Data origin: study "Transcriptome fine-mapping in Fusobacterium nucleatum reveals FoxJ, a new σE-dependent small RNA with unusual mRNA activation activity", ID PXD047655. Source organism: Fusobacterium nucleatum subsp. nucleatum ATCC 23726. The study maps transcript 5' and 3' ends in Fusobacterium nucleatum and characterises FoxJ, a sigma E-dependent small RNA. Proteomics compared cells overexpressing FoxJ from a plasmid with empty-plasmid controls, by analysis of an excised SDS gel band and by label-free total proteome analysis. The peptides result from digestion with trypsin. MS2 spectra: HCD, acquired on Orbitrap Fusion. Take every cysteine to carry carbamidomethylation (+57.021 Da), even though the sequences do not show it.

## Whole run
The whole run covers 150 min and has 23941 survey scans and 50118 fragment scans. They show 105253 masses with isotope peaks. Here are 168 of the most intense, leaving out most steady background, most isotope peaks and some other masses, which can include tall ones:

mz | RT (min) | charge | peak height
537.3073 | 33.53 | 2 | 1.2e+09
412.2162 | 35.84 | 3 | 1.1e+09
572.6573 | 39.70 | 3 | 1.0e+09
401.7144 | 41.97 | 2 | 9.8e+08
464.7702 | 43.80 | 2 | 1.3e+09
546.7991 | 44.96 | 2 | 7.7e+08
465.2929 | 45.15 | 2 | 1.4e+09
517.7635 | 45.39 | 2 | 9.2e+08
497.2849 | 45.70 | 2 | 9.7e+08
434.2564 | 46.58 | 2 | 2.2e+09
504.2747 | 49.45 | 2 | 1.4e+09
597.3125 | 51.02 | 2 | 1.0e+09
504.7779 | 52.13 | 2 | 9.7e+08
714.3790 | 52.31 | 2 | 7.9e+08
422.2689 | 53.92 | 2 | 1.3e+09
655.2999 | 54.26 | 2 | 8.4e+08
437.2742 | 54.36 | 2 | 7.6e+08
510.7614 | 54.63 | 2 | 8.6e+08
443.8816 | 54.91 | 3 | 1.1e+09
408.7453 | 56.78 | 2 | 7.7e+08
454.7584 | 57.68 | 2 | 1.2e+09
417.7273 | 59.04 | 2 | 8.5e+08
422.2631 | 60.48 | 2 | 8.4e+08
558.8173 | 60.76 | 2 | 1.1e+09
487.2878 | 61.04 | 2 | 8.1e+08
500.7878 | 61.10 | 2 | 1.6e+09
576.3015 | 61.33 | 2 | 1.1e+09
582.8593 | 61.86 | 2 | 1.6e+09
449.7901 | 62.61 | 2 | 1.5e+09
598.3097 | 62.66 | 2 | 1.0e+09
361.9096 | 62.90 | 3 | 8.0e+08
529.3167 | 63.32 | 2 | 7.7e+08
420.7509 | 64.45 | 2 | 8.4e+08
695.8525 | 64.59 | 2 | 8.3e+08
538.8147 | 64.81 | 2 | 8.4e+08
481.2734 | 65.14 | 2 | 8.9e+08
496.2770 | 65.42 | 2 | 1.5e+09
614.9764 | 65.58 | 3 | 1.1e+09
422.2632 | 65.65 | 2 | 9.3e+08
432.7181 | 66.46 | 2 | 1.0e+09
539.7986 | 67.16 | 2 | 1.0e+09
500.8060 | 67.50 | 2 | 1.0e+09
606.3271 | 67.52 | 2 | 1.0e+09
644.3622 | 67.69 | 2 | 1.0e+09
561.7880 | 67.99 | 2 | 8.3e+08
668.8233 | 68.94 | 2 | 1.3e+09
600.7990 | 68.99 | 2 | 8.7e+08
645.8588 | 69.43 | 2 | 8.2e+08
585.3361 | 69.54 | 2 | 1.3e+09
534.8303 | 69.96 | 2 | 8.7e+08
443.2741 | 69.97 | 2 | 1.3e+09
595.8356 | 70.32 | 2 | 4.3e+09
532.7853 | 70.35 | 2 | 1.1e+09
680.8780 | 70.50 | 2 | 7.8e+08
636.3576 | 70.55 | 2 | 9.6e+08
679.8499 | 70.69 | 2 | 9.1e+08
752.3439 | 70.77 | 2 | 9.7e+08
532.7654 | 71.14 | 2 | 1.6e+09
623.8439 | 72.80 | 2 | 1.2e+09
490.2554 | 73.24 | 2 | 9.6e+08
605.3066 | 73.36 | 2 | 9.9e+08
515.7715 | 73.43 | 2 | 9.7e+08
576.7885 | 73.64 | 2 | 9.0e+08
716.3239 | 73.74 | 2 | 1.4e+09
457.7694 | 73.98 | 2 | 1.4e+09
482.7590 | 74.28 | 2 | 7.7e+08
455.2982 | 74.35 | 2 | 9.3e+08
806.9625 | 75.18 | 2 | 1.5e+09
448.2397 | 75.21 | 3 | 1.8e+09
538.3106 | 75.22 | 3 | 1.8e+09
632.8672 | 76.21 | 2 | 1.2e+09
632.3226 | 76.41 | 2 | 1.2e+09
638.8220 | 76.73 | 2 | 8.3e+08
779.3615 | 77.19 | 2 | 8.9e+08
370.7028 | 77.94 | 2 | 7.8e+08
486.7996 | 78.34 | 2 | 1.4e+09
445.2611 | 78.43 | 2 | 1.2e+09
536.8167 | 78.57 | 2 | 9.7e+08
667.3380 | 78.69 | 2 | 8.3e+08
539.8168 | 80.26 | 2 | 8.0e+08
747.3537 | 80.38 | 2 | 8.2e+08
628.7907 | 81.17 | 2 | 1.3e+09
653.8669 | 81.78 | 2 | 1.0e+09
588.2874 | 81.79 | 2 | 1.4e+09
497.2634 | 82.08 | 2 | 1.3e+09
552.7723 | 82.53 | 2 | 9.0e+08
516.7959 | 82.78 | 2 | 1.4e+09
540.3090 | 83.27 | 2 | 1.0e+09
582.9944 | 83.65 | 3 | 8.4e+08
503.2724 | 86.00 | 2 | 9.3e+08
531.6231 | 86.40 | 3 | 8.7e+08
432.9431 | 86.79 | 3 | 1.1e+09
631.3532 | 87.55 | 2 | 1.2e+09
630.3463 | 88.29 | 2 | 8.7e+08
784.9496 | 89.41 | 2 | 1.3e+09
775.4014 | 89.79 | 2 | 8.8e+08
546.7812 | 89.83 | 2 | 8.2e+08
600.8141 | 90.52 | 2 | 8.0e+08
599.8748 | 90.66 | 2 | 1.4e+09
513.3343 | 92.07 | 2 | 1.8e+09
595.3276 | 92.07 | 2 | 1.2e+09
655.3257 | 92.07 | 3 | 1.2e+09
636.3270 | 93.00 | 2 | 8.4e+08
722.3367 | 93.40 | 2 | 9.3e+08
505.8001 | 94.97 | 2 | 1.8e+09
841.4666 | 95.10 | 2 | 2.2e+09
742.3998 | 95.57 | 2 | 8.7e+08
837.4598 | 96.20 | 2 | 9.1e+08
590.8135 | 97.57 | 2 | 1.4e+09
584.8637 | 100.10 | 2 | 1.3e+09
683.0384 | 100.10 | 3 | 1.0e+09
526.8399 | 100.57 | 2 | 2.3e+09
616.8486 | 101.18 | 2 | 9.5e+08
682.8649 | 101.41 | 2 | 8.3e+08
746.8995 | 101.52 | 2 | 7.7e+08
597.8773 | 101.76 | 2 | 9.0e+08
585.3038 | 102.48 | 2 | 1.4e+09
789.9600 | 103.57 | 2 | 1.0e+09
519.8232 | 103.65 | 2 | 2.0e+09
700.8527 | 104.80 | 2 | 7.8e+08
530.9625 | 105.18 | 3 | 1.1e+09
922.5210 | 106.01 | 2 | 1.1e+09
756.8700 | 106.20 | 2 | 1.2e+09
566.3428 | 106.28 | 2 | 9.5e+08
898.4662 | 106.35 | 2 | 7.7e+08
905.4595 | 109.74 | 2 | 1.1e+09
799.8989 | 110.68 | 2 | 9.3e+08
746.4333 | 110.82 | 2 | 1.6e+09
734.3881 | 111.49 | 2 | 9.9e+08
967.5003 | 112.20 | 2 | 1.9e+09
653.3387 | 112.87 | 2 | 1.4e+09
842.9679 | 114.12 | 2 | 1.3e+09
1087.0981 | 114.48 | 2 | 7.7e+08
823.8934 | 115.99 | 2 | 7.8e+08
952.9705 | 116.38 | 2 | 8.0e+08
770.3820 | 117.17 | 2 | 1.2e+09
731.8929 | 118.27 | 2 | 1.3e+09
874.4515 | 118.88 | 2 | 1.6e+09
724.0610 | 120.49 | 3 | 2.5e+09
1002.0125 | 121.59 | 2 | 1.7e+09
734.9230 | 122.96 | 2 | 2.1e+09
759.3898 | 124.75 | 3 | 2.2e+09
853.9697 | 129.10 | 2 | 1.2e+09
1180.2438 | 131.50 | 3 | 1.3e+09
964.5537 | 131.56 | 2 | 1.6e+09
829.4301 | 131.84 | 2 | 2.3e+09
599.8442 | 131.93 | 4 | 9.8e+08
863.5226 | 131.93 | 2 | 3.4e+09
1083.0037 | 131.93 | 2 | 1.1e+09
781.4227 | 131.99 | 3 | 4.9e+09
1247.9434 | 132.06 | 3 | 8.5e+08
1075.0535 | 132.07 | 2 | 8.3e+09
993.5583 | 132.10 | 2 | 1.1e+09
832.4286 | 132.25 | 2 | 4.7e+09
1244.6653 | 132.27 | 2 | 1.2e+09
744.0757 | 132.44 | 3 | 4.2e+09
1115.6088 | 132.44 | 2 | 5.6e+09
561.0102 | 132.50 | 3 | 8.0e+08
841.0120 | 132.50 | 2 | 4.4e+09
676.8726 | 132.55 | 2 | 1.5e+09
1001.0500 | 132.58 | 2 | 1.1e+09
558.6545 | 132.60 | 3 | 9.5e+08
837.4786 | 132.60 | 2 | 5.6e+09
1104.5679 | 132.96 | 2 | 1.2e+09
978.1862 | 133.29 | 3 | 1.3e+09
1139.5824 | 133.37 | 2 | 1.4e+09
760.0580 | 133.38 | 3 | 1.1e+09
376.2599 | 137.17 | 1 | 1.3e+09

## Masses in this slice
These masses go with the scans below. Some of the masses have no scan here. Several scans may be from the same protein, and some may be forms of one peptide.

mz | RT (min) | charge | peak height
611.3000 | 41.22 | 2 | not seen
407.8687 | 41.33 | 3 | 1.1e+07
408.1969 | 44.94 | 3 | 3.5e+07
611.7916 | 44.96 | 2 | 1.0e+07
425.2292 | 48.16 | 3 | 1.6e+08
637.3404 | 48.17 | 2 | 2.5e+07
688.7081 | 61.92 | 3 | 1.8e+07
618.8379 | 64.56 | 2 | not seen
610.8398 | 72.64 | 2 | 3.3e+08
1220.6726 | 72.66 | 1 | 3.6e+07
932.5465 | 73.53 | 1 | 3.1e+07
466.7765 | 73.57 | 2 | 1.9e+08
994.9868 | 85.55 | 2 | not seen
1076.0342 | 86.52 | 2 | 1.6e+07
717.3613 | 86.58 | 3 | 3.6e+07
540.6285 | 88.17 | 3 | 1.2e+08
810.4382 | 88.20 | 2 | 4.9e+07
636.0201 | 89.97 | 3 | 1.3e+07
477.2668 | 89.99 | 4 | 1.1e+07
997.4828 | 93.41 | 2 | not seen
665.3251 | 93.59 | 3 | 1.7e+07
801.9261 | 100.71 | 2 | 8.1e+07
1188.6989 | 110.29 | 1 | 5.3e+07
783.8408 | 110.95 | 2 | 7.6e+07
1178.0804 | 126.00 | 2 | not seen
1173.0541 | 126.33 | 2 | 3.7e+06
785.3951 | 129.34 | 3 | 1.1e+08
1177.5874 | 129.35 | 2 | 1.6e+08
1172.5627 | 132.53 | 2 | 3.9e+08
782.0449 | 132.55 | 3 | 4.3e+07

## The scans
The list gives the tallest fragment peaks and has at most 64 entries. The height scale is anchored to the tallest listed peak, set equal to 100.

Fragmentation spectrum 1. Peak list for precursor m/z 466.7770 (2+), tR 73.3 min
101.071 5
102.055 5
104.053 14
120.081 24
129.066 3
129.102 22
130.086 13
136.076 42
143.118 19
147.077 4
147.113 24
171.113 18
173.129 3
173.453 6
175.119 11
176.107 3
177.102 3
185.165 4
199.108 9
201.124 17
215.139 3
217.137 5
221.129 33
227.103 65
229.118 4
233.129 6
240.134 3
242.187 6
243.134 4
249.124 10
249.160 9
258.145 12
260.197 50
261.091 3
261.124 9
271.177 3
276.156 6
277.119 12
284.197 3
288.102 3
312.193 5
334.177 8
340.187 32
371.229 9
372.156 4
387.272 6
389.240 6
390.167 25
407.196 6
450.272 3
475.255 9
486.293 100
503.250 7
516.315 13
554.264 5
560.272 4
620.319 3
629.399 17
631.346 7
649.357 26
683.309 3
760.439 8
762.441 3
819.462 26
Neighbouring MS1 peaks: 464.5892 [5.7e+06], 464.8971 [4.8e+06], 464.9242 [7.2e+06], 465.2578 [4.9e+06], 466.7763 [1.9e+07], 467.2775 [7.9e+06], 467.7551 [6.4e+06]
Matched peaks:
- 102.055: immonium E
- 129.102: y1-H2O+
- 130.086: y1-NH3+
- 136.076: immonium Y
- 143.118: a2+
- 147.113: y1+
- 171.113: b2+
- 199.108: PE-CO internal
- 215.139: EI-CO internal
- 227.103: PE internal
- 233.129: YP-CO internal
- 242.187: y2-H2O+
- 243.134: EI internal
- 260.197: y2+
- 261.124: YP internal
- 284.197: b3+
- 334.177: GIY internal
- 340.187: PEI internal
- 371.229: y3-H2O+
- 372.156: YPE-H2O internal
- 389.240: y3+
- 390.167: YPE internal
- 486.293: y4+
- 503.250: IYPE internal
- 631.346: y5-H2O+
- 649.357: y5+
- 762.441: y6+
- 819.462: y7+
Proposed sequence: IGIYPEIK
Probability correct: 99%
Protein: glycerophosphodiester phosphodiesterase (glpQ, D5REY0)
Likely interfering peptide: SSMLEVIR (2+, m/z 467.76): y1+ 175.119, y3+ 387.272, y4+ 516.315, y5+ 629.399, y6+ 760.439

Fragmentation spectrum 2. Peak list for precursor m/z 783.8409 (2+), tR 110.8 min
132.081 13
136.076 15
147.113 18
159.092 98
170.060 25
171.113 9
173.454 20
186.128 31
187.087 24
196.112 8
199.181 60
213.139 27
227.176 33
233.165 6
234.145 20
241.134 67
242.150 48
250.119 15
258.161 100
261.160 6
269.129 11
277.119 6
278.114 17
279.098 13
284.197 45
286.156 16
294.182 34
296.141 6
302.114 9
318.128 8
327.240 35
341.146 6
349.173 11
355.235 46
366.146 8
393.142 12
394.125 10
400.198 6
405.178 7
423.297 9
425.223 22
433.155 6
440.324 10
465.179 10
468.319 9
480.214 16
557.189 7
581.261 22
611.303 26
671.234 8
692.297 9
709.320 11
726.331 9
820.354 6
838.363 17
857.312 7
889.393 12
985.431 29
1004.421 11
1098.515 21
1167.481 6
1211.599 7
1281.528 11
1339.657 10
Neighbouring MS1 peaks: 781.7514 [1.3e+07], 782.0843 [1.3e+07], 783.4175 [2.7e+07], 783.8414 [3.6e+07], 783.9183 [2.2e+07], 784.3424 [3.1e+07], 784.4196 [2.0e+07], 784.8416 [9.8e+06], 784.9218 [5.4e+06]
Matched peaks:
- 136.076: immonium Y
- 147.113: y1+
- 159.092: immonium W
- 258.161: a2+
- 286.156: b2+
- 294.182: y2+
- 393.142: NYD internal
- 394.125: DYD internal
- 400.198: b3+
- 425.223: y3+
- 433.155: DWM internal
- 465.179: YDW internal
- 557.189: YDYD internal
- 611.303: y4+
- 726.331: y5+
- 889.393: y6+
- 1004.421: y7+
- 1167.481: y8+
- 1281.528: y9+
Proposed sequence: WVNYDYDWMFK
Probability correct: 99%
Protein: glycerophosphodiester phosphodiesterase (glpQ, D5REY0)
Likely interfering peptide: ILGAILFEQTMDSK (2+, m/z 783.42): b2+ 227.176, y2+ 234.145, b3+ 284.197, y3+ 349.173, b4+ 355.235, b5+ 468.319, y4+ 480.214, y5+ 581.261, y6+ 709.320, y7+ 838.363, y8+ 985.431, y9+ 1098.515, y10+ 1211.599, y12+ 1339.657

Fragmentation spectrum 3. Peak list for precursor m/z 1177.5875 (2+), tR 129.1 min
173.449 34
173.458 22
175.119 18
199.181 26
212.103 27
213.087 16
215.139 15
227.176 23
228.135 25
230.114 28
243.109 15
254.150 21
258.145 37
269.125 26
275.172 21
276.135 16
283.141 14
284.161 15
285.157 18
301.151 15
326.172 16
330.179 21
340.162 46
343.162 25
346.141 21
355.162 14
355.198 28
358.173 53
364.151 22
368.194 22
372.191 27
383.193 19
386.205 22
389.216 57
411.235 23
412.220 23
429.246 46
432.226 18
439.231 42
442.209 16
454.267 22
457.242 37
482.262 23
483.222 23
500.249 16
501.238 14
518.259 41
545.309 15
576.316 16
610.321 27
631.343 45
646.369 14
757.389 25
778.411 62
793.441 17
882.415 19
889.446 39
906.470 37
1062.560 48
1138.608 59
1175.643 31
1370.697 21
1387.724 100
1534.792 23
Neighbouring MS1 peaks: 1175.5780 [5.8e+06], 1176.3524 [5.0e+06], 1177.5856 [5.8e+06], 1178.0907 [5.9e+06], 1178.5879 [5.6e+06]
Matched peaks:
- 212.103: GAT-H2O internal
- 213.087: PD internal
- 228.135: VQ internal
- 230.114: GAT internal
- 243.109: NQ internal
- 258.145: y2-NH3+
- 275.172: y2+
- 276.135: QF internal
- 283.141: b4-H2O+
- 285.157: GVQ internal
- 301.151: b4+
- 326.172: PDL internal
- 330.179: a5+
- 340.162: b5-H2O+
- 346.141: FTD-H2O internal
- 358.173: b5+
- 364.151: FTD internal
- 372.191: y3-NH3+
- 383.193: PDLG internal
- 389.216: y3+
- 429.246: a6+
- 432.226: GVQF internal
- 439.231: b6-H2O+
- 457.242: b6+
- 482.262: PDLGV internal
- 500.249: y4-H2O+
- 518.259: y4+
- 610.321: PDLGVQ internal
- 631.343: y5+
- 778.411: y6+
- 889.446: y7-NH3+
- 906.470: y7+
- 1062.560: y9+
- 1175.643: y10+
- 1370.697: y12-NH3+
- 1387.724: y12+
- 1534.792: y13+
Proposed sequence: AGATGVFTDFPDLGVQFLENQK
Probability correct: 98%
Protein: glycerophosphodiester phosphodiesterase (glpQ, D5REY0)

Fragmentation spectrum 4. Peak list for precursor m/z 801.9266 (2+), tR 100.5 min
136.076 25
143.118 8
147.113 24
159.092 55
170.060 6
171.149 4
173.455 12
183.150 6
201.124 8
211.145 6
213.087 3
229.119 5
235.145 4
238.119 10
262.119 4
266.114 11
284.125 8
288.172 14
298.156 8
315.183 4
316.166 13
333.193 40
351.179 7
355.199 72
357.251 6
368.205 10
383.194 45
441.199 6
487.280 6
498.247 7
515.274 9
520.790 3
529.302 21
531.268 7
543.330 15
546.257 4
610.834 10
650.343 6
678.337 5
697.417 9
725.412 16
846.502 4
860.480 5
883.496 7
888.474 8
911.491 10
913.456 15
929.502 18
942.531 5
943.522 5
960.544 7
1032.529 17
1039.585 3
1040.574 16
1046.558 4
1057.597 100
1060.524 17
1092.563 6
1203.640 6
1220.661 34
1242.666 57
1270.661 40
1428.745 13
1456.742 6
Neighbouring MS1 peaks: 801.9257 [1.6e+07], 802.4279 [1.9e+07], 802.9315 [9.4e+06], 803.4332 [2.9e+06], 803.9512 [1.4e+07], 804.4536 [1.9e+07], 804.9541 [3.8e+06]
Matched peaks:
- 136.076: immonium Y
- 147.113: y1+
- 159.092: immonium W
- 183.150: PL-CO internal
- 211.145: PL internal
- 213.087: b2+
- 266.114: b3-H2O+
- 284.125: b3+
- 315.183: y2-H2O+
- 316.166: y2-NH3+
- 333.193: y2+
- 355.199: a4+
- 368.205: PNR internal
- 383.194: b4+
- 515.274: PNRF internal
- 520.790: y8-NH3++
- 529.302: y8++
- 531.268: YPNR internal
- 543.330: y4+
- 546.257: b5+
- 610.834: y9++
- 725.412: PNRFPL internal
- 846.502: y6+
- 913.456: b8+
- 943.522: y7-NH3+
- 960.544: y7+
- 1032.529: a9+
- 1040.574: y8-NH3+
- 1057.597: y8+
- 1060.524: b9+
- 1203.640: y9-NH3+
- 1220.661: y9+
- 1242.666: a11+
- 1270.661: b11+
- 1428.745: a12+
- 1456.742: b12+
Proposed sequence: (-17.03)-QTAVYPNRFPLWK
Probability correct: 99%
Protein: glycerophosphodiester phosphodiesterase (glpQ, D5REY0)

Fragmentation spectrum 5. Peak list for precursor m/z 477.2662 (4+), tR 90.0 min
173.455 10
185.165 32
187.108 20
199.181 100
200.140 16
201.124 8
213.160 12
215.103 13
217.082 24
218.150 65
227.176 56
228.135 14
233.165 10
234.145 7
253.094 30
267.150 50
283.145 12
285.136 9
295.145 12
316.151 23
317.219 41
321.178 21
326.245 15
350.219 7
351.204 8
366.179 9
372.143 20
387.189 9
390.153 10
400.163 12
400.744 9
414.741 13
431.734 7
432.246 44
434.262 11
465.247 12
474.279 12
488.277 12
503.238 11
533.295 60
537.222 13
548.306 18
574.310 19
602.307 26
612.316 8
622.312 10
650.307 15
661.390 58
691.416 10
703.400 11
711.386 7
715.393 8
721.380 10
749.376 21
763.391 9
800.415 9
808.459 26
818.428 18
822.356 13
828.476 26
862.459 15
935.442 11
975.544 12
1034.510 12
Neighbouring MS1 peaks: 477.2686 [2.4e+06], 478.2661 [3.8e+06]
Matched peaks:
- 185.165: IV-CO internal
- 187.108: DV-CO internal
- 199.181: a2+
- 200.140: y2-H2O+
- 201.124: y2-NH3+
- 213.160: IV internal
- 215.103: DV internal
- 217.082: TD internal
- 218.150: y2+
- 227.176: b2+
- 253.094: HD internal
- 267.150: y5++
- 285.136: HF internal
- 316.151: TDV internal
- 317.219: y3+
- 326.245: b3+
- 350.219: VIH internal
- 366.179: IHD internal
- 387.189: DGLT internal
- 390.153: HDH internal
- 400.163: DHF internal
- 414.741: b7++
- 432.246: y4+
- 465.247: VIHD internal
- 488.277: b8++
- 503.238: IHDH internal
- 533.295: y5+
- 537.222: HDHF internal
- 691.416: b6+
- 703.400: y7+
- 800.415: y8-H2O+
- 818.428: y8+
- 828.476: b7+
- 975.544: b8+
Proposed sequence: LIVIHDHFLDGLTDVAK
Probability correct: 99%
Protein: glycerophosphodiester phosphodiesterase (glpQ, D5REY0)

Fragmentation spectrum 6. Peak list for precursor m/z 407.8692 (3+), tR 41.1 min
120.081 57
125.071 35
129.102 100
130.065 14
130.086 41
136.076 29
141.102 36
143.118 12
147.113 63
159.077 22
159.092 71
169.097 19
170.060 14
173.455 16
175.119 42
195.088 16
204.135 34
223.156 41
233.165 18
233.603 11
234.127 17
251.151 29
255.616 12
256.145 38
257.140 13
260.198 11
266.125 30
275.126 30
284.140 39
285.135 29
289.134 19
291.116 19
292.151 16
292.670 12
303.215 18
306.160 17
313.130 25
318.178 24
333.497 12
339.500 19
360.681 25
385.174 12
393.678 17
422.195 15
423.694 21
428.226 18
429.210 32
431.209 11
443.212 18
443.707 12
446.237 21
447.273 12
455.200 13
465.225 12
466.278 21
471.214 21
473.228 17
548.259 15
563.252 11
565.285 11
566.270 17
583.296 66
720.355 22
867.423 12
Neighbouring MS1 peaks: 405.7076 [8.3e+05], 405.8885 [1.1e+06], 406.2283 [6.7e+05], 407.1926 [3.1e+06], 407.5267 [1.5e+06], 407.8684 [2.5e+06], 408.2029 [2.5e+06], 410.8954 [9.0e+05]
Matched peaks:
- 120.081: immonium F
- 129.102: y1-H2O+
- 130.086: y1-NH3+
- 141.102: a2+
- 147.113: y1+
- 159.092: immonium W
- 169.097: b2+
- 204.135: y2+
- 292.151: y5++
- 318.178: y3+
- 360.681: y6++
- 422.195: FHH internal
- 428.226: y4-H2O+
- 429.210: y4-NH3+
- 431.209: PWF internal
- 443.707: b7-H2O++
- 446.237: y4+
- 471.214: WFH internal
- 566.270: y5-NH3+
- 583.296: y5+
- 720.355: y6+
- 867.423: y7+
Proposed sequence: APWFHHQNGK
Probability correct: 99%
Protein: glycerophosphodiester phosphodiesterase (glpQ, D5REY0)

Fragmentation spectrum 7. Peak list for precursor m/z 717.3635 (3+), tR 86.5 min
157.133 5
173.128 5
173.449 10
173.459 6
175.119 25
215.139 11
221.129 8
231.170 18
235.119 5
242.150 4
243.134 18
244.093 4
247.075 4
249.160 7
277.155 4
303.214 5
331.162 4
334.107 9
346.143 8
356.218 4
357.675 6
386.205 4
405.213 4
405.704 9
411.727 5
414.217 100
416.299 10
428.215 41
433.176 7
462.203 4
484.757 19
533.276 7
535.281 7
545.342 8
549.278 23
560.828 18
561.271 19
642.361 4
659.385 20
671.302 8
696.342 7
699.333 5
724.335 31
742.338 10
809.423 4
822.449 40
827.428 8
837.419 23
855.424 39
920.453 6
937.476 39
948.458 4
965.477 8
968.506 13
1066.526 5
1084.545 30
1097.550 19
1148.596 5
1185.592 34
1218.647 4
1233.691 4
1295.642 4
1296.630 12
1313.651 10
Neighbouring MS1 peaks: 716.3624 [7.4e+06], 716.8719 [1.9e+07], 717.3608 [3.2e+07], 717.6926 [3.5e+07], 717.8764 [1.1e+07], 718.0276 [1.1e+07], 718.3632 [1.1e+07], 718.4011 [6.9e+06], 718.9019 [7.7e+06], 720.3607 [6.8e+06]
Matched peaks:
- 175.119: y1+
- 215.139: EL-CO internal
- 242.150: LQ internal
- 243.134: EL internal
- 244.093: NE internal
- 247.075: DM internal
- 249.160: YL-CO internal
- 277.155: YL internal
- 303.214: y2+
- 331.162: b3+
- 334.107: SDM internal
- 346.143: DMV internal
- 405.213: YLQ internal
- 411.727: y6++
- 416.299: y3+
- 433.176: SDMV internal
- 462.203: b4+
- 533.276: a5+
- 545.342: y4+
- 561.271: b5+
- 642.361: y5-NH3+
- 659.385: y5+
- 696.342: a6+
- 724.335: b6+
- 809.423: a7+
- 822.449: y6+
- 837.419: b7+
- 920.453: y7-NH3+
- 937.476: y7+
- 948.458: b8-NH3+
- 965.477: b8+
- 1066.526: b9+
- 1084.545: y8+
- 1185.592: y9+
- 1295.642: y10-H2O+
- 1296.630: y10-NH3+
- 1313.651: y10+
Proposed sequence: KSDMVYLQTFDYNELKR
Probability correct: 90%
Protein: glycerophosphodiester phosphodiesterase (glpQ, D5REY0)

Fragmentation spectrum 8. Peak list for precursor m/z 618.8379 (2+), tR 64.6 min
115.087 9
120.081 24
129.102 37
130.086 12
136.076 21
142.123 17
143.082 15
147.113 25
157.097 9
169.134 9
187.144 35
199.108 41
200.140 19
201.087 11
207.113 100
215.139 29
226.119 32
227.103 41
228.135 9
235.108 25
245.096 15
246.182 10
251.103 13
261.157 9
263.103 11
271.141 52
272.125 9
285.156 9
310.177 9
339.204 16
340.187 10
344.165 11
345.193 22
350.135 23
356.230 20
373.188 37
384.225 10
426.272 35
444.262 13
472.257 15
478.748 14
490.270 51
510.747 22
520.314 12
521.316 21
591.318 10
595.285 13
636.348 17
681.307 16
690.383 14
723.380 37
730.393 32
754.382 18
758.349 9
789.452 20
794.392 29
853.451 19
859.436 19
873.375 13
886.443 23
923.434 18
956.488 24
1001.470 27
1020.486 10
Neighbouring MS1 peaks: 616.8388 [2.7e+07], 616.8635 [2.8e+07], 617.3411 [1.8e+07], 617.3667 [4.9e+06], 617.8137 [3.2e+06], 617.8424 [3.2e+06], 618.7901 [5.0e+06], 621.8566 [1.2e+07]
Matched peaks:
- 129.102: a2+
- 130.086: y1-NH3+
- 136.076: immonium Y
- 147.113: y1+
- 157.097: b2+
- 246.182: y2+
- 271.141: b3+
- 285.156: GNI internal
- 344.165: PM(+15.99)V internal
- 356.230: a4+
- 384.225: b4+
- 426.272: y4-CH4SO+
- 472.257: y4-H2O+
- 490.270: y4+
- 591.318: y5+
- 690.383: y6-CH4SO+
- 754.382: y6+
- 789.452: y7-CH4SO+
- 853.451: y7+
Proposed sequence: VGNIVYTPM(+15.99)VK
Probability correct: 99%
Protein: glycerophosphodiester phosphodiesterase (glpQ, D5REY0)

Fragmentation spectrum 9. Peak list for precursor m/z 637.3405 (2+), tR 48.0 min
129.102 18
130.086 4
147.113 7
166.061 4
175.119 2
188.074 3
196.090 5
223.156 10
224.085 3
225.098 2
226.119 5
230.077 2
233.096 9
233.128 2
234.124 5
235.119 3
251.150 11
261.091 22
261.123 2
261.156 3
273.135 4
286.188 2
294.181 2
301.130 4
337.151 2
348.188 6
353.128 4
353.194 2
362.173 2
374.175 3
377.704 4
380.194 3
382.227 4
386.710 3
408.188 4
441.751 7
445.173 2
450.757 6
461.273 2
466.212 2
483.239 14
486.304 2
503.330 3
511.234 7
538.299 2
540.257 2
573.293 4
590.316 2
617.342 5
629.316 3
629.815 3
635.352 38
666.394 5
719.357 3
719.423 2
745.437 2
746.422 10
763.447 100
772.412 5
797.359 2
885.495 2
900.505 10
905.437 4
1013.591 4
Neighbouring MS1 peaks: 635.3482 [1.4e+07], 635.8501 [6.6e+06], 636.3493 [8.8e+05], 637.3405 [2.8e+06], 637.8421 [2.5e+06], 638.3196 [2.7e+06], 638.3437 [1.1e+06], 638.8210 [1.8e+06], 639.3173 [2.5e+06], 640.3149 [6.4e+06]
Matched peaks:
- 129.102: y1-H2O+
- 130.086: y1-NH3+
- 147.113: y1+
- 223.156: LH-CO internal
- 233.096: a2+
- 233.128: PY-CO internal
- 235.119: HP internal
- 251.150: LH internal
- 261.091: b2+
- 261.123: PY internal
- 286.188: y2-NH3+
- 362.173: PYT internal
- 374.175: b3+
- 380.194: ELH internal
- 382.227: y6++
- 441.751: y7-H2O++
- 450.757: y7++
- 483.239: a4+
- 486.304: y4-NH3+
- 503.330: y4+
- 511.234: b4+
- 617.342: PYTVR internal
- 666.394: y5+
- 745.437: y6-H2O+
- 746.422: y6-NH3+
- 763.447: y6+
- 900.505: y7+
- 1013.591: y8+
Proposed sequence: MELHPYTVRK
Probability correct: 99%
Protein: glycerophosphodiester phosphodiesterase (glpQ, D5REY0)

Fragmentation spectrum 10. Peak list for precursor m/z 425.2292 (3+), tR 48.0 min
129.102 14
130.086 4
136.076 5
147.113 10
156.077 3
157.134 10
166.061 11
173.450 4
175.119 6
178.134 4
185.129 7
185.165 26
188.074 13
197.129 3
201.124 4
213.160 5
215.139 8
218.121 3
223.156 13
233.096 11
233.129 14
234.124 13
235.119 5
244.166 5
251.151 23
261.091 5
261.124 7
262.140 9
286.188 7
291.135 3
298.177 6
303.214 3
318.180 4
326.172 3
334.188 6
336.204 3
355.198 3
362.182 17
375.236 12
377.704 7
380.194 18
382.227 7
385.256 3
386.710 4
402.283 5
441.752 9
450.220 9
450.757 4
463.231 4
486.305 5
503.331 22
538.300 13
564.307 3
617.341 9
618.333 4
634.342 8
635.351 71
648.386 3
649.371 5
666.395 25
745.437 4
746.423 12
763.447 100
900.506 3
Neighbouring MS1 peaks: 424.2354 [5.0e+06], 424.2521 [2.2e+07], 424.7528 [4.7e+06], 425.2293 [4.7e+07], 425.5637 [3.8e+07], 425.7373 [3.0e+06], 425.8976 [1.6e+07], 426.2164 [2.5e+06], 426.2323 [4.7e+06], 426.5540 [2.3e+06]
The same neutral mass as scan 9, at another charge and at about the same time. The peaks in common include scan 9's b2+, y1+, y4+, y5+, y6+, y6++, y7+ and y7++.
Matched peaks:
- 129.102: y1-H2O+
- 130.086: y1-NH3+
- 136.076: immonium Y
- 147.113: y1+
- 233.096: a2+
- 261.091: b2+
- 286.188: y2-NH3+
- 303.214: y2+
- 362.182: ELH-H2O internal
- 380.194: ELH internal
- 382.227: y6++
- 385.256: y3-NH3+
- 402.283: y3+
- 441.752: y7-H2O++
- 450.757: y7++
- 486.305: y4-NH3+
- 503.331: y4+
- 617.341: PYTVR internal
- 648.386: y5-H2O+
- 649.371: y5-NH3+
- 666.395: y5+
- 745.437: y6-H2O+
- 746.423: y6-NH3+
- 763.447: y6+
- 900.506: y7+
Proposed sequence: MELHPYTVRK
Probability correct: 99%
Protein: glycerophosphodiester phosphodiesterase (glpQ, D5REY0)

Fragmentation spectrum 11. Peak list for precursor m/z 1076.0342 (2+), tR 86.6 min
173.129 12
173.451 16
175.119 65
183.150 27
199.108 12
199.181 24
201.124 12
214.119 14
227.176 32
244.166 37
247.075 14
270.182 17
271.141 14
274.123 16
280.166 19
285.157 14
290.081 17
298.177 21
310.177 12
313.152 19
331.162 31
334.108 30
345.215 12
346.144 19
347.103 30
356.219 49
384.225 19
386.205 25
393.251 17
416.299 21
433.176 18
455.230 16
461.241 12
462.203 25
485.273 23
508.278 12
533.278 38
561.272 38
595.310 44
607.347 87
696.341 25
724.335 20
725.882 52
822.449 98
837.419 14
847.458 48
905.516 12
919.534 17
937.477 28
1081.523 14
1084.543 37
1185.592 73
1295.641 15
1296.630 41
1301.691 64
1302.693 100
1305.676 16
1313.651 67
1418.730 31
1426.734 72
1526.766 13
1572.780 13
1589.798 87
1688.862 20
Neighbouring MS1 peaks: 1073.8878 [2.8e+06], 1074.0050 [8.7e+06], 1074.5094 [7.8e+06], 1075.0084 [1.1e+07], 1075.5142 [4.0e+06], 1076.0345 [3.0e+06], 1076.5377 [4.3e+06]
Matched peaks:
- 175.119: y1+
- 199.108: b2-NH3+
- 247.075: DM internal
- 313.152: b3-H2O+
- 331.162: b3+
- 334.108: SDM internal
- 346.144: DMV internal
- 416.299: y3+
- 433.176: SDMV internal
- 462.203: b4+
- 485.273: NELK internal
- 533.278: a5+
- 561.272: b5+
- 696.341: a6+
- 724.335: b6+
- 822.449: y6+
- 837.419: b7+
- 937.477: y7+
- 1084.543: y8+
- 1185.592: y9+
- 1295.641: y10-H2O+
- 1296.630: y10-NH3+
- 1313.651: y10+
- 1426.734: y11+
- 1572.780: y12-NH3+
- 1589.798: y12+
- 1688.862: y13+
Proposed sequence: KSDMVYLQTFDYNELKR with an M+1 precursor
Probability correct: 99%
Protein: glycerophosphodiester phosphodiesterase (glpQ, D5REY0)

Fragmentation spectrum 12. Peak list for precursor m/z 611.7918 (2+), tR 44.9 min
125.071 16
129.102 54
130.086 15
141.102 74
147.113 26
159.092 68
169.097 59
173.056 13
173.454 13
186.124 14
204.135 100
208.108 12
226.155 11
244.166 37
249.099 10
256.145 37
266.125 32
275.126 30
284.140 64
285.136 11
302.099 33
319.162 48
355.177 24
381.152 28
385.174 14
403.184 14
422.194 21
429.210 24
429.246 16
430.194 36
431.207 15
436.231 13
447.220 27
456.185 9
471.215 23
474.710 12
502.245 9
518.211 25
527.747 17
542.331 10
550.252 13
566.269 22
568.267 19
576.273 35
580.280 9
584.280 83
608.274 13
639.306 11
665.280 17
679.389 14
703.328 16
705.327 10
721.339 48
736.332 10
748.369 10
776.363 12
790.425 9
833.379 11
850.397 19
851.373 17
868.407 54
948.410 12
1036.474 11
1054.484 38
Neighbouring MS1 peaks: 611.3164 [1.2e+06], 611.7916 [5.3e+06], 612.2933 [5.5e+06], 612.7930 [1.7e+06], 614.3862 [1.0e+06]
Compared with scan 6, the neutral mass is about 0.98 Da heavier. Shared peaks include scan 6's b2+, y1+ and y2+. Moved by the same mass: that scan's y3+ to 319.162, y4+ to 447.220, y5+ to 584.280, y6+ to 721.339, y7+ to 868.407.
Matched peaks:
- 129.102: y1-H2O+
- 130.086: y1-NH3+
- 141.102: a2+
- 147.113: y1+
- 159.092: immonium W
- 169.097: b2+
- 173.056: N(+0.98)G internal
- 186.124: y2-H2O+
- 204.135: y2+
- 256.145: PW-CO internal
- 266.125: HQ internal
- 275.126: HH internal
- 284.140: PW internal
- 285.136: FH internal
- 319.162: y3+
- 355.177: b3+
- 381.152: HQN(+0.98) internal
- 403.184: HHQ internal
- 422.194: FHH internal
- 429.210: y4-H2O+
- 430.194: y4-NH3+
- 431.207: PWF internal
- 447.220: y4+
- 471.215: WFH internal
- 502.245: b4+
- 518.211: HHQN(+0.98) internal
- 527.747: y8++
- 550.252: FHHQ internal
- 568.267: PWFH internal
- 576.273: y9++
- 584.280: y5+
- 608.274: WFHH internal
- 639.306: b5+
- 705.327: PWFHH internal
- 721.339: y6+
- 748.369: a6+
- 776.363: b6+
- 833.379: PWFHHQ internal
- 851.373: y7-NH3+
- 868.407: y7+
- 1054.484: y8+
Proposed sequence: APWFHHQN(+0.98)GK
Probability correct: 99%
Protein: glycerophosphodiester phosphodiesterase (glpQ, D5REY0)

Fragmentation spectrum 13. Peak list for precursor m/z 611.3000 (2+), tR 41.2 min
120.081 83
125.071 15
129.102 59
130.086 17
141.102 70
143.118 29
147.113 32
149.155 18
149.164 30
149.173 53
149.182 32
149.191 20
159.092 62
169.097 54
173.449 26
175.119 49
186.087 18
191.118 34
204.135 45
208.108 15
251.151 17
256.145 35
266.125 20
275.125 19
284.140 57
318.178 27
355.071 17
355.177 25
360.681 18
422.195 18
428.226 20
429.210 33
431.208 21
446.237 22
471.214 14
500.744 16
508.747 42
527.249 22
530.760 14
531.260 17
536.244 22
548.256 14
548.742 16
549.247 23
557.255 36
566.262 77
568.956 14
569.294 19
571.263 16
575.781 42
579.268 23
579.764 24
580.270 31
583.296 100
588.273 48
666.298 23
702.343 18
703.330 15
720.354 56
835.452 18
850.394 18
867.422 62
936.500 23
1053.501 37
The same neutral mass as scan 6, in a different charge state and at about the same time. Recurring here: scan 6's y1+, y2+, y3+, y4+, y5+, y6+, y6++ and y7+.
Matched peaks:
- 120.081: immonium F
- 129.102: y1-H2O+
- 130.086: y1-NH3+
- 141.102: a2+
- 147.113: y1+
- 159.092: immonium W
- 169.097: b2+
- 204.135: y2+
- 256.145: PW-CO internal
- 266.125: HQ internal
- 275.125: HH internal
- 284.140: PW internal
- 318.178: y3+
- 355.177: b3+
- 360.681: y6++
- 422.195: FHH internal
- 428.226: y4-H2O+
- 429.210: y4-NH3+
- 431.208: PWF internal
- 446.237: y4+
- 471.214: WFH internal
- 527.249: y8++
- 575.781: y9++
- 583.296: y5+
- 703.330: y6-NH3+
- 720.354: y6+
- 850.394: y7-NH3+
- 867.422: y7+
- 1053.501: y8+
Proposed sequence: APWFHHQNGK
Probability correct: 99%
Protein: glycerophosphodiester phosphodiesterase (glpQ, D5REY0)

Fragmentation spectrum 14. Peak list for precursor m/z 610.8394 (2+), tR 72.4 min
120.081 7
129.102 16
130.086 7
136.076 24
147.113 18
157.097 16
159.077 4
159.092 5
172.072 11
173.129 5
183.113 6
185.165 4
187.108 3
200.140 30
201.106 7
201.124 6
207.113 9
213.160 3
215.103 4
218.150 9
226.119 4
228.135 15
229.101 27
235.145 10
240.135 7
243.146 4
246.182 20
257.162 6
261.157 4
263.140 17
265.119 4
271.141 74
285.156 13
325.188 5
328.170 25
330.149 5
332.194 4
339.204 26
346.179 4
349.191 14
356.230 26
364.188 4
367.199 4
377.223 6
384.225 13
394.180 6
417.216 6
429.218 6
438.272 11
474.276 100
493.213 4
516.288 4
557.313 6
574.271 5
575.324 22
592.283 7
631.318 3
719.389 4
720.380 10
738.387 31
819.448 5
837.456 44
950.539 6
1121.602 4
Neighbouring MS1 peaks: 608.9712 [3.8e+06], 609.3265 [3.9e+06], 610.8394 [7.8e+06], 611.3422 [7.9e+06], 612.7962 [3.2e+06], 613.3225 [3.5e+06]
Compared with scan 8, the neutral mass is about 16.00 Da lighter. The peaks in common include that scan's b2+, b3+, b4+, y1+ and y2+. Shifted by that mass: that scan's y4+ to 474.276, y5+ to 575.324, y6+ to 738.387, y7+ to 837.456.
Matched peaks:
- 129.102: a2+
- 130.086: y1-NH3+
- 136.076: immonium Y
- 147.113: y1+
- 157.097: b2+
- 172.072: GN internal
- 185.165: IV-CO internal
- 200.140: NI-CO internal
- 201.106: PM-CO internal
- 213.160: IV internal
- 228.135: NI internal
- 229.101: PM internal
- 235.145: VY-CO internal
- 243.146: a3+
- 246.182: y2+
- 263.140: VY internal
- 265.119: YT internal
- 271.141: b3+
- 285.156: GNI internal
- 328.170: PMV internal
- 330.149: TPM internal
- 346.179: VYT-H2O internal
- 356.230: a4+
- 364.188: VYT internal
- 367.199: b4-NH3+
- 377.223: y3+
- 384.225: b4+
- 429.218: TPMV internal
- 474.276: y4+
- 493.213: YTPM internal
- 557.313: y5-H2O+
- 575.324: y5+
- 720.380: y6-H2O+
- 738.387: y6+
- 819.448: y7-H2O+
- 837.456: y7+
- 950.539: y8+
- 1121.602: y10+
Proposed sequence: VGNIVYTPMVK
Probability correct: 99%
Protein: glycerophosphodiester phosphodiesterase (glpQ, D5REY0)

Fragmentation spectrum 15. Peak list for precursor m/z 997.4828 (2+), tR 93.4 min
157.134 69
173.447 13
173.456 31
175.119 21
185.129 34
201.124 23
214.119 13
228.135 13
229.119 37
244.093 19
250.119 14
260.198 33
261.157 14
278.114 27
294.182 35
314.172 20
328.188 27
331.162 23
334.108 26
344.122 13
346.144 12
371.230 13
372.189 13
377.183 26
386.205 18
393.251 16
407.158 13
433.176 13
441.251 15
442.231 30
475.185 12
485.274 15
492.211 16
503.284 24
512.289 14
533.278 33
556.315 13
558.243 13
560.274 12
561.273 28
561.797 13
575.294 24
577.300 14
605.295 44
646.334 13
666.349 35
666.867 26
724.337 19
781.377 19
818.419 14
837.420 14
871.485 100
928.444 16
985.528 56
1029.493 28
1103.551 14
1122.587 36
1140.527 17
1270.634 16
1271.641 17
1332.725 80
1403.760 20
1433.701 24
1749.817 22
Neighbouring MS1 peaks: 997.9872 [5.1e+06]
Relative to scan 7, this peptide measures about 156.12 Da lighter. Shared peaks include scan 7's b3+, b5+, b6+ and b7+. Shifted by that mass: scan 7's y7+ to 781.377 (y6+ here), y8+ to 928.444 (y7+ here), y9+ to 1029.493 (y8+ here).
Matched peaks:
- 260.198: y2+
- 331.162: b3+
- 334.108: SDM internal
- 346.144: DMV internal
- 371.230: y3-H2O+
- 377.183: QTF internal
- 407.158: YNE internal
- 433.176: SDMV internal
- 485.274: y4-H2O+
- 492.211: QTFD internal
- 503.284: y4+
- 533.278: a5+
- 561.273: b5+
- 666.349: y5+
- 724.337: b6+
- 781.377: y6+
- 837.420: b7+
- 928.444: y7+
- 1029.493: y8+
- 1140.527: y9-NH3+
- 1270.634: y10+
- 1271.641: y10+ iso1
- 1433.701: y11+
Proposed sequence: KSDMVYLQTFDYNELK
Probability correct: 99%
Protein: glycerophosphodiester phosphodiesterase (glpQ, D5REY0)

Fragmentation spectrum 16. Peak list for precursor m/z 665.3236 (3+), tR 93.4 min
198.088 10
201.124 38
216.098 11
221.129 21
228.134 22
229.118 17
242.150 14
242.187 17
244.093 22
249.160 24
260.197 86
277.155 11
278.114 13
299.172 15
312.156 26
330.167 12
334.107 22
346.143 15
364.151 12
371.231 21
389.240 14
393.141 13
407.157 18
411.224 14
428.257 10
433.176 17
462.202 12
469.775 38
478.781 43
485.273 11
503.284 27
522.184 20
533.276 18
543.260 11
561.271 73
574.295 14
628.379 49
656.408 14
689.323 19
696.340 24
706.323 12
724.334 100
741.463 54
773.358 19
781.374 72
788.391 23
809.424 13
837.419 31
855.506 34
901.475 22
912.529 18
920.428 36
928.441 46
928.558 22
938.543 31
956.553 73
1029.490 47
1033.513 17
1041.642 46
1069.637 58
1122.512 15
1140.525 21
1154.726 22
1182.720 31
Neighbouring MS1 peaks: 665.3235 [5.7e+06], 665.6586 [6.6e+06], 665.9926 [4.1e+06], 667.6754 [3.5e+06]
The same neutral mass as scan 15, at another charge and at about the same time. Shared peaks include that scan's b5+, b6+, b7+, y2+, y4+, y6+, y7+ and y8+.
Matched peaks:
- 242.187: y2-H2O+
- 260.197: y2+
- 334.107: SDM internal
- 346.143: DMV internal
- 364.151: TFD internal
- 371.231: y3-H2O+
- 389.240: y3+
- 393.141: DYN internal
- 407.157: YNE internal
- 433.176: SDMV internal
- 462.202: b4+
- 485.273: y4-H2O+
- 503.284: y4+
- 522.184: DYNE internal
- 533.276: a5+
- 543.260: b5-H2O+
- 561.271: b5+
- 696.340: a6+
- 706.323: b6-H2O+
- 724.334: b6+
- 781.374: y6+
- 809.424: a7+
- 837.419: b7+
- 928.441: y7+
- 1029.490: y8+
- 1140.525: y9-NH3+
Proposed sequence: KSDMVYLQTFDYNELK
Probability correct: 99%
Protein: glycerophosphodiester phosphodiesterase (glpQ, D5REY0)
Likely interfering peptide: RISTGLLNTILK (2+, m/z 664.92): b6+ 628.379, b7+ 741.463, b8+ 855.506, b9+ 956.553, b10+ 1069.637, b11+ 1182.720

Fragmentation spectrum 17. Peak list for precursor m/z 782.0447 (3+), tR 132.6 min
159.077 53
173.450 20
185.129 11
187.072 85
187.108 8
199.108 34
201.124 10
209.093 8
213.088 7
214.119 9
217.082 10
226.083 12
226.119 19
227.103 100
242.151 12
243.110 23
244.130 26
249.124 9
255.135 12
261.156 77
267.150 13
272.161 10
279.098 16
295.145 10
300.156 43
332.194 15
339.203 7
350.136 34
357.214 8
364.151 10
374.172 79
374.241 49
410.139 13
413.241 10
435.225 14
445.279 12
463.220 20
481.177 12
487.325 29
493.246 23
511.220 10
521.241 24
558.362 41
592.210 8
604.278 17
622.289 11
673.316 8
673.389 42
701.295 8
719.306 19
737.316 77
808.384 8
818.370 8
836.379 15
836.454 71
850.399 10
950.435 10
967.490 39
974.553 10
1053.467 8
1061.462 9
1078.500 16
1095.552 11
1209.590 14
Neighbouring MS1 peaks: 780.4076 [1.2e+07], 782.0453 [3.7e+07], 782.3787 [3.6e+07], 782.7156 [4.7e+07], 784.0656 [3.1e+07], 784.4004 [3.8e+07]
Matched peaks:
- 159.077: a2+
- 185.129: AL internal
- 187.072: b2+
- 199.108: PE-CO internal
- 209.093: PE-H2O internal
- 214.119: VN internal
- 217.082: TD internal
- 227.103: PE internal
- 243.110: NQ internal
- 244.130: y2-NH3+
- 249.124: FT internal
- 261.156: y2+
- 267.150: FF-CO internal
- 272.161: a3+
- 279.098: YD internal
- 295.145: FF internal
- 300.156: b3+
- 350.136: YDA internal
- 357.214: y3-NH3+
- 364.151: FTD internal
- 374.172: PEF internal
- 374.241: y3+
- 410.139: MYD internal
- 413.241: DALL internal
- 463.220: FTDV internal
- 481.177: MYDA internal
- 487.325: y4+
- 511.220: FFTD internal
- 521.241: PEFF internal
- 558.362: y5+
- 622.289: PEFFT internal
- 673.316: b6+
- 673.389: y6+
- 737.316: PEFFTD internal
- 836.454: y7+
- 967.490: y8+
- 1095.552: y9+
- 1209.590: y10+
Proposed sequence: DALPEFFTDVNQMYDALLNK
Probability correct: 99%
Protein: glycerophosphodiester phosphodiesterase (glpQ, D5REY0)

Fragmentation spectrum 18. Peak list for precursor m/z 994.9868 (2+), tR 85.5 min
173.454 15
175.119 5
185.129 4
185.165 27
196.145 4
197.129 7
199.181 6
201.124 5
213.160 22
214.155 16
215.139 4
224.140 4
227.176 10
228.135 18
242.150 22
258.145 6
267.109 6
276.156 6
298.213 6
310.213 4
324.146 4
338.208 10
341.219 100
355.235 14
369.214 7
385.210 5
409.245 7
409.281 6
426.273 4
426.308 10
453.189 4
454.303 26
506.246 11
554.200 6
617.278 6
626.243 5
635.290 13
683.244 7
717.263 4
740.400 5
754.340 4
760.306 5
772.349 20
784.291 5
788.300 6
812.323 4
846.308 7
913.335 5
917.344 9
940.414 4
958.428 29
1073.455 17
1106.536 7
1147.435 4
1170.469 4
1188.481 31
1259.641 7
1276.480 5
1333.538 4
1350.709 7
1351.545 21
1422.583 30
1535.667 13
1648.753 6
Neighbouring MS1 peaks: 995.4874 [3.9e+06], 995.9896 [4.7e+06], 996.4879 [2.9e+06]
Matched peaks:
- 185.129: IA internal
- 185.165: a2+
- 199.181: LI-CO internal
- 213.160: b2+
- 214.155: QL-CO internal
- 227.176: LI internal
- 228.135: VQ internal
- 242.150: QL internal
- 258.145: y2-H2O+
- 267.109: HE internal
- 276.156: y2+
- 298.213: LIA internal
- 324.146: WH internal
- 341.219: b3+
- 355.235: QLI internal
- 426.273: QLIA internal
- 426.308: a4+
- 453.189: WHE internal
- 454.303: b4+
- 506.246: y4+
- 554.200: N(+0.98)DWH internal
- 617.278: y5-H2O+
- 635.290: y5+
- 754.340: y6-H2O+
- 772.349: y6+
- 940.414: y7-H2O+
- 958.428: y7+
- 1073.455: y8+
- 1170.469: y9-H2O+
- 1188.481: y9+
- 1333.538: y10-H2O+
- 1351.545: y10+
- 1422.583: y11+
- 1535.667: y12+
- 1648.753: y13+
Proposed sequence: LVQLIAYN(+0.98)DWHETEEK
Probability correct: 99%
Protein: glycerophosphodiester phosphodiesterase (glpQ, D5REY0)

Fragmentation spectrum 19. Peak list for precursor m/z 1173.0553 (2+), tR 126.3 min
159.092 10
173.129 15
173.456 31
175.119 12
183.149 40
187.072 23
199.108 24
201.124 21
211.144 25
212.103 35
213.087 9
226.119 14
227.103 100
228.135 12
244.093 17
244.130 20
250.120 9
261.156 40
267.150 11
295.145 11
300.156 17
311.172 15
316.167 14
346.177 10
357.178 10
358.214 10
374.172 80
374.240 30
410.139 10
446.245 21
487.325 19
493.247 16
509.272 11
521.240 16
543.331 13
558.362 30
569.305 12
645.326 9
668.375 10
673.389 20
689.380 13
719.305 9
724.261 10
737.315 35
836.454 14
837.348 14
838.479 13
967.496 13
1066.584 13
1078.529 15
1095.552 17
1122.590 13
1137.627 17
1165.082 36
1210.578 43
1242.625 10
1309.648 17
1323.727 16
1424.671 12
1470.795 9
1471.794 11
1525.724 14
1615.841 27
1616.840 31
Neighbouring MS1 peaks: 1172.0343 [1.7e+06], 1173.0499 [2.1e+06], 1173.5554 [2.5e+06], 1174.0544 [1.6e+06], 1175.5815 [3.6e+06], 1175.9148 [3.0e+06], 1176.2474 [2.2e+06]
Against scan 17, the neutral mass is about 0.98 Da heavier. The peaks in common include scan 17's y2+, y3+, y4+, y5+, y6+, y7+, y8+ and y9+. Shifted by that mass: scan 17's y10+ to 1210.578.
Matched peaks:
- 187.072: b2+
- 244.130: y2-NH3+
- 261.156: y2+
- 300.156: b3+
- 374.172: PEF internal
- 374.240: y3+
- 410.139: MYD internal
- 487.325: y4+
- 521.240: PEFF internal
- 558.362: y5+
- 673.389: y6+
- 737.315: PEFFTD internal
- 836.454: y7+
- 967.496: y8+
- 1078.529: y9-NH3+
- 1095.552: y9+
- 1210.578: y10+
- 1309.648: y11+
- 1424.671: y12+
- 1525.724: y13+
Proposed sequence: DALPEFFTDVN(+0.98)QMYDALLNK
Probability correct: 99%
Protein: glycerophosphodiester phosphodiesterase (glpQ, D5REY0)

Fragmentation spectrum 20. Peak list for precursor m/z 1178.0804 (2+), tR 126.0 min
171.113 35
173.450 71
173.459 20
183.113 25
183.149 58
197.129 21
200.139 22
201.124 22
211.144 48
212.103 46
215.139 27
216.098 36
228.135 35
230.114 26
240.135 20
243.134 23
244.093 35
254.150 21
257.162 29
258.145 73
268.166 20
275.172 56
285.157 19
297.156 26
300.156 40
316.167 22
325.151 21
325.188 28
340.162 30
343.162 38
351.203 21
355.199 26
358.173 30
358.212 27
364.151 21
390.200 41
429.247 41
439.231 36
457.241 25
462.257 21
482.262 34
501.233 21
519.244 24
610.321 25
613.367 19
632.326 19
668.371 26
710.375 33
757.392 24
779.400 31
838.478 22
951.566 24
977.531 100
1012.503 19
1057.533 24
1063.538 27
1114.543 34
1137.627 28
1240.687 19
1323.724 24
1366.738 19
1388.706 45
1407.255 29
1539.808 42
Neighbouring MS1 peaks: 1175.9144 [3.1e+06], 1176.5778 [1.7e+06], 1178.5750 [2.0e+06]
Relative to scan 3, the neutral mass is about 0.99 Da heavier. Recurring here: scan 3's b5+, b6+ and y2+. Moved by the same mass: scan 3's y3+ to 390.200, y4+ to 519.244, y5+ to 632.326, y6+ to 779.400, y9+ to 1063.538.
Matched peaks:
- 212.103: GAT-H2O internal
- 230.114: GAT internal
- 257.162: y2-H2O+
- 258.145: y2-NH3+
- 275.172: y2+
- 285.157: GVQ internal
- 340.162: b5-H2O+
- 358.173: b5+
- 364.151: FTD internal
- 390.200: y3+
- 429.247: a6+
- 439.231: b6-H2O+
- 457.241: b6+
- 482.262: PDLGV internal
- 501.233: y4-H2O+
- 519.244: y4+
- 610.321: PDLGVQ internal
- 632.326: y5+
- 779.400: y6+
- 1063.538: y9+
- 1388.706: y12+
Proposed sequence: AGATGVFTDFPDLGVQFLEN(+0.98)QK
Probability correct: 90%
Protein: glycerophosphodiester phosphodiesterase (glpQ, D5REY0)

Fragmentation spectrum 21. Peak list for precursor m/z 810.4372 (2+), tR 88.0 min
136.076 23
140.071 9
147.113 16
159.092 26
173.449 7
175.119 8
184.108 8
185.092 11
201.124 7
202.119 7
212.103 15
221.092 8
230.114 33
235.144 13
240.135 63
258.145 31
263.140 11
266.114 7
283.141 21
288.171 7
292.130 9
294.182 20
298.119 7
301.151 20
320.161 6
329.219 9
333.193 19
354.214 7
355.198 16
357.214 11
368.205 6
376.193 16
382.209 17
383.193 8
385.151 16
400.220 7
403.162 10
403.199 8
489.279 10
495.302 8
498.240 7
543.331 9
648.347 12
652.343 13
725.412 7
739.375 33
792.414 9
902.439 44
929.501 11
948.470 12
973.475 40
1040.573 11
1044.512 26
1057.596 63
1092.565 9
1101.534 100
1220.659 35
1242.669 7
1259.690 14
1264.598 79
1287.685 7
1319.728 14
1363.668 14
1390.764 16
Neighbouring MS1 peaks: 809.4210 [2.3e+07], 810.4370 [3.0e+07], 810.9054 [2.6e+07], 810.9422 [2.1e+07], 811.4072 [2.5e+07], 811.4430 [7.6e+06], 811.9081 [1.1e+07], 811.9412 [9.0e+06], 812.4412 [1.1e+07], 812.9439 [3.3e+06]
Relative to scan 4, the neutral mass is about 17.02 Da heavier. Recurring here: scan 4's y1+, y2+, y4+, y8+ and y9+. Shifted by that mass: scan 4's b2+ to 230.114, b3+ to 301.151, b4+ to 400.220, b11+ to 1287.685.
Matched peaks:
- 136.076: immonium Y
- 147.113: y1+
- 159.092: immonium W
- 202.119: a2+
- 212.103: b2-H2O+
- 230.114: b2+
- 283.141: b3-H2O+
- 301.151: b3+
- 333.193: y2+
- 368.205: PNR internal
- 382.209: b4-H2O+
- 383.193: b4-NH3+
- 400.220: b4+
- 543.331: y4+
- 725.412: PNRFPL internal
- 1040.573: y8-NH3+
- 1057.596: y8+
- 1220.659: y9+
- 1259.690: a11+
- 1287.685: b11+
- 1319.728: y10+
- 1390.764: y11+
Proposed sequence: QTAVYPNRFPLWK
Probability correct: 99%
Protein: glycerophosphodiester phosphodiesterase (glpQ, D5REY0)
Likely interfering peptide: GSIVYGAAYSYLGSGR (2+, m/z 810.91): y1+ 175.119, b3+ 258.145, b4+ 357.214, y4+ 376.193, y5+ 489.279, y6+ 652.343, y7+ 739.375, y8+ 902.439, y9+ 973.475, y10+ 1044.512, y11+ 1101.534, y12+ 1264.598, y13+ 1363.668

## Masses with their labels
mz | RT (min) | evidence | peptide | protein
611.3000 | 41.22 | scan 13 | APWFHHQNGK | glpQ
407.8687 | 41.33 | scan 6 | APWFHHQNGK | glpQ
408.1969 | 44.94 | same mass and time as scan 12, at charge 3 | APWFHHQN(+0.98)GK | glpQ
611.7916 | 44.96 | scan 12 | APWFHHQN(+0.98)GK | glpQ
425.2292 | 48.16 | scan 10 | MELHPYTVRK | glpQ
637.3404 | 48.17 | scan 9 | MELHPYTVRK | glpQ
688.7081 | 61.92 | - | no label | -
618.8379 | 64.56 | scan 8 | VGNIVYTPM(+15.99)VK | glpQ
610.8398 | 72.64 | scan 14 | VGNIVYTPMVK | glpQ
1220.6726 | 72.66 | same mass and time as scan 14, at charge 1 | VGNIVYTPMVK | glpQ
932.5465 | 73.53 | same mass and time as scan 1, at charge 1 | IGIYPEIK | glpQ
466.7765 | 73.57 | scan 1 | IGIYPEIK | glpQ
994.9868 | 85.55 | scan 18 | LVQLIAYN(+0.98)DWHETEEK | glpQ
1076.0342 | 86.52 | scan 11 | KSDMVYLQTFDYNELKR with an M+1 precursor | glpQ
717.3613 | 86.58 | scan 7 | KSDMVYLQTFDYNELKR | glpQ
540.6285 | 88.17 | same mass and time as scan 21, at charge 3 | QTAVYPNRFPLWK | glpQ
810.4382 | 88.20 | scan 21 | QTAVYPNRFPLWK | glpQ
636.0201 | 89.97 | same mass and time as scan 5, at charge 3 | LIVIHDHFLDGLTDVAK | glpQ
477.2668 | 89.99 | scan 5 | LIVIHDHFLDGLTDVAK | glpQ
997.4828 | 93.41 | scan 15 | KSDMVYLQTFDYNELK | glpQ
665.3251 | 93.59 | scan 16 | KSDMVYLQTFDYNELK | glpQ
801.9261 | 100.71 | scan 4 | (-17.03)-QTAVYPNRFPLWK | glpQ
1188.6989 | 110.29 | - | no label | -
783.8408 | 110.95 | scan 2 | WVNYDYDWMFK | glpQ
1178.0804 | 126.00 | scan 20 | AGATGVFTDFPDLGVQFLEN(+0.98)QK | glpQ
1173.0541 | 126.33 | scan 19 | DALPEFFTDVN(+0.98)QMYDALLNK | glpQ
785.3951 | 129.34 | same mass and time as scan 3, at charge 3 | AGATGVFTDFPDLGVQFLENQK | glpQ
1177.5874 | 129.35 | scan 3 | AGATGVFTDFPDLGVQFLENQK | glpQ
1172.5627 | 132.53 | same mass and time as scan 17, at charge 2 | DALPEFFTDVNQMYDALLNK | glpQ
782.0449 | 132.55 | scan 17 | DALPEFFTDVNQMYDALLNK | glpQ

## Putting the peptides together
- Scans 1, 2, 3, 4, 5, 6, 7, 8, 9, 10, 11, 12, 13, 14, 15, 16, 17, 18, 19, 20 and 21: 12 peptides of glycerophosphodiester phosphodiesterase (glpQ, D5REY0). These scans cover residues 68-84, 122-134, 160-177, 195-211, 226-241, 247-257, 286-296 and 303-354 of its 357 residues.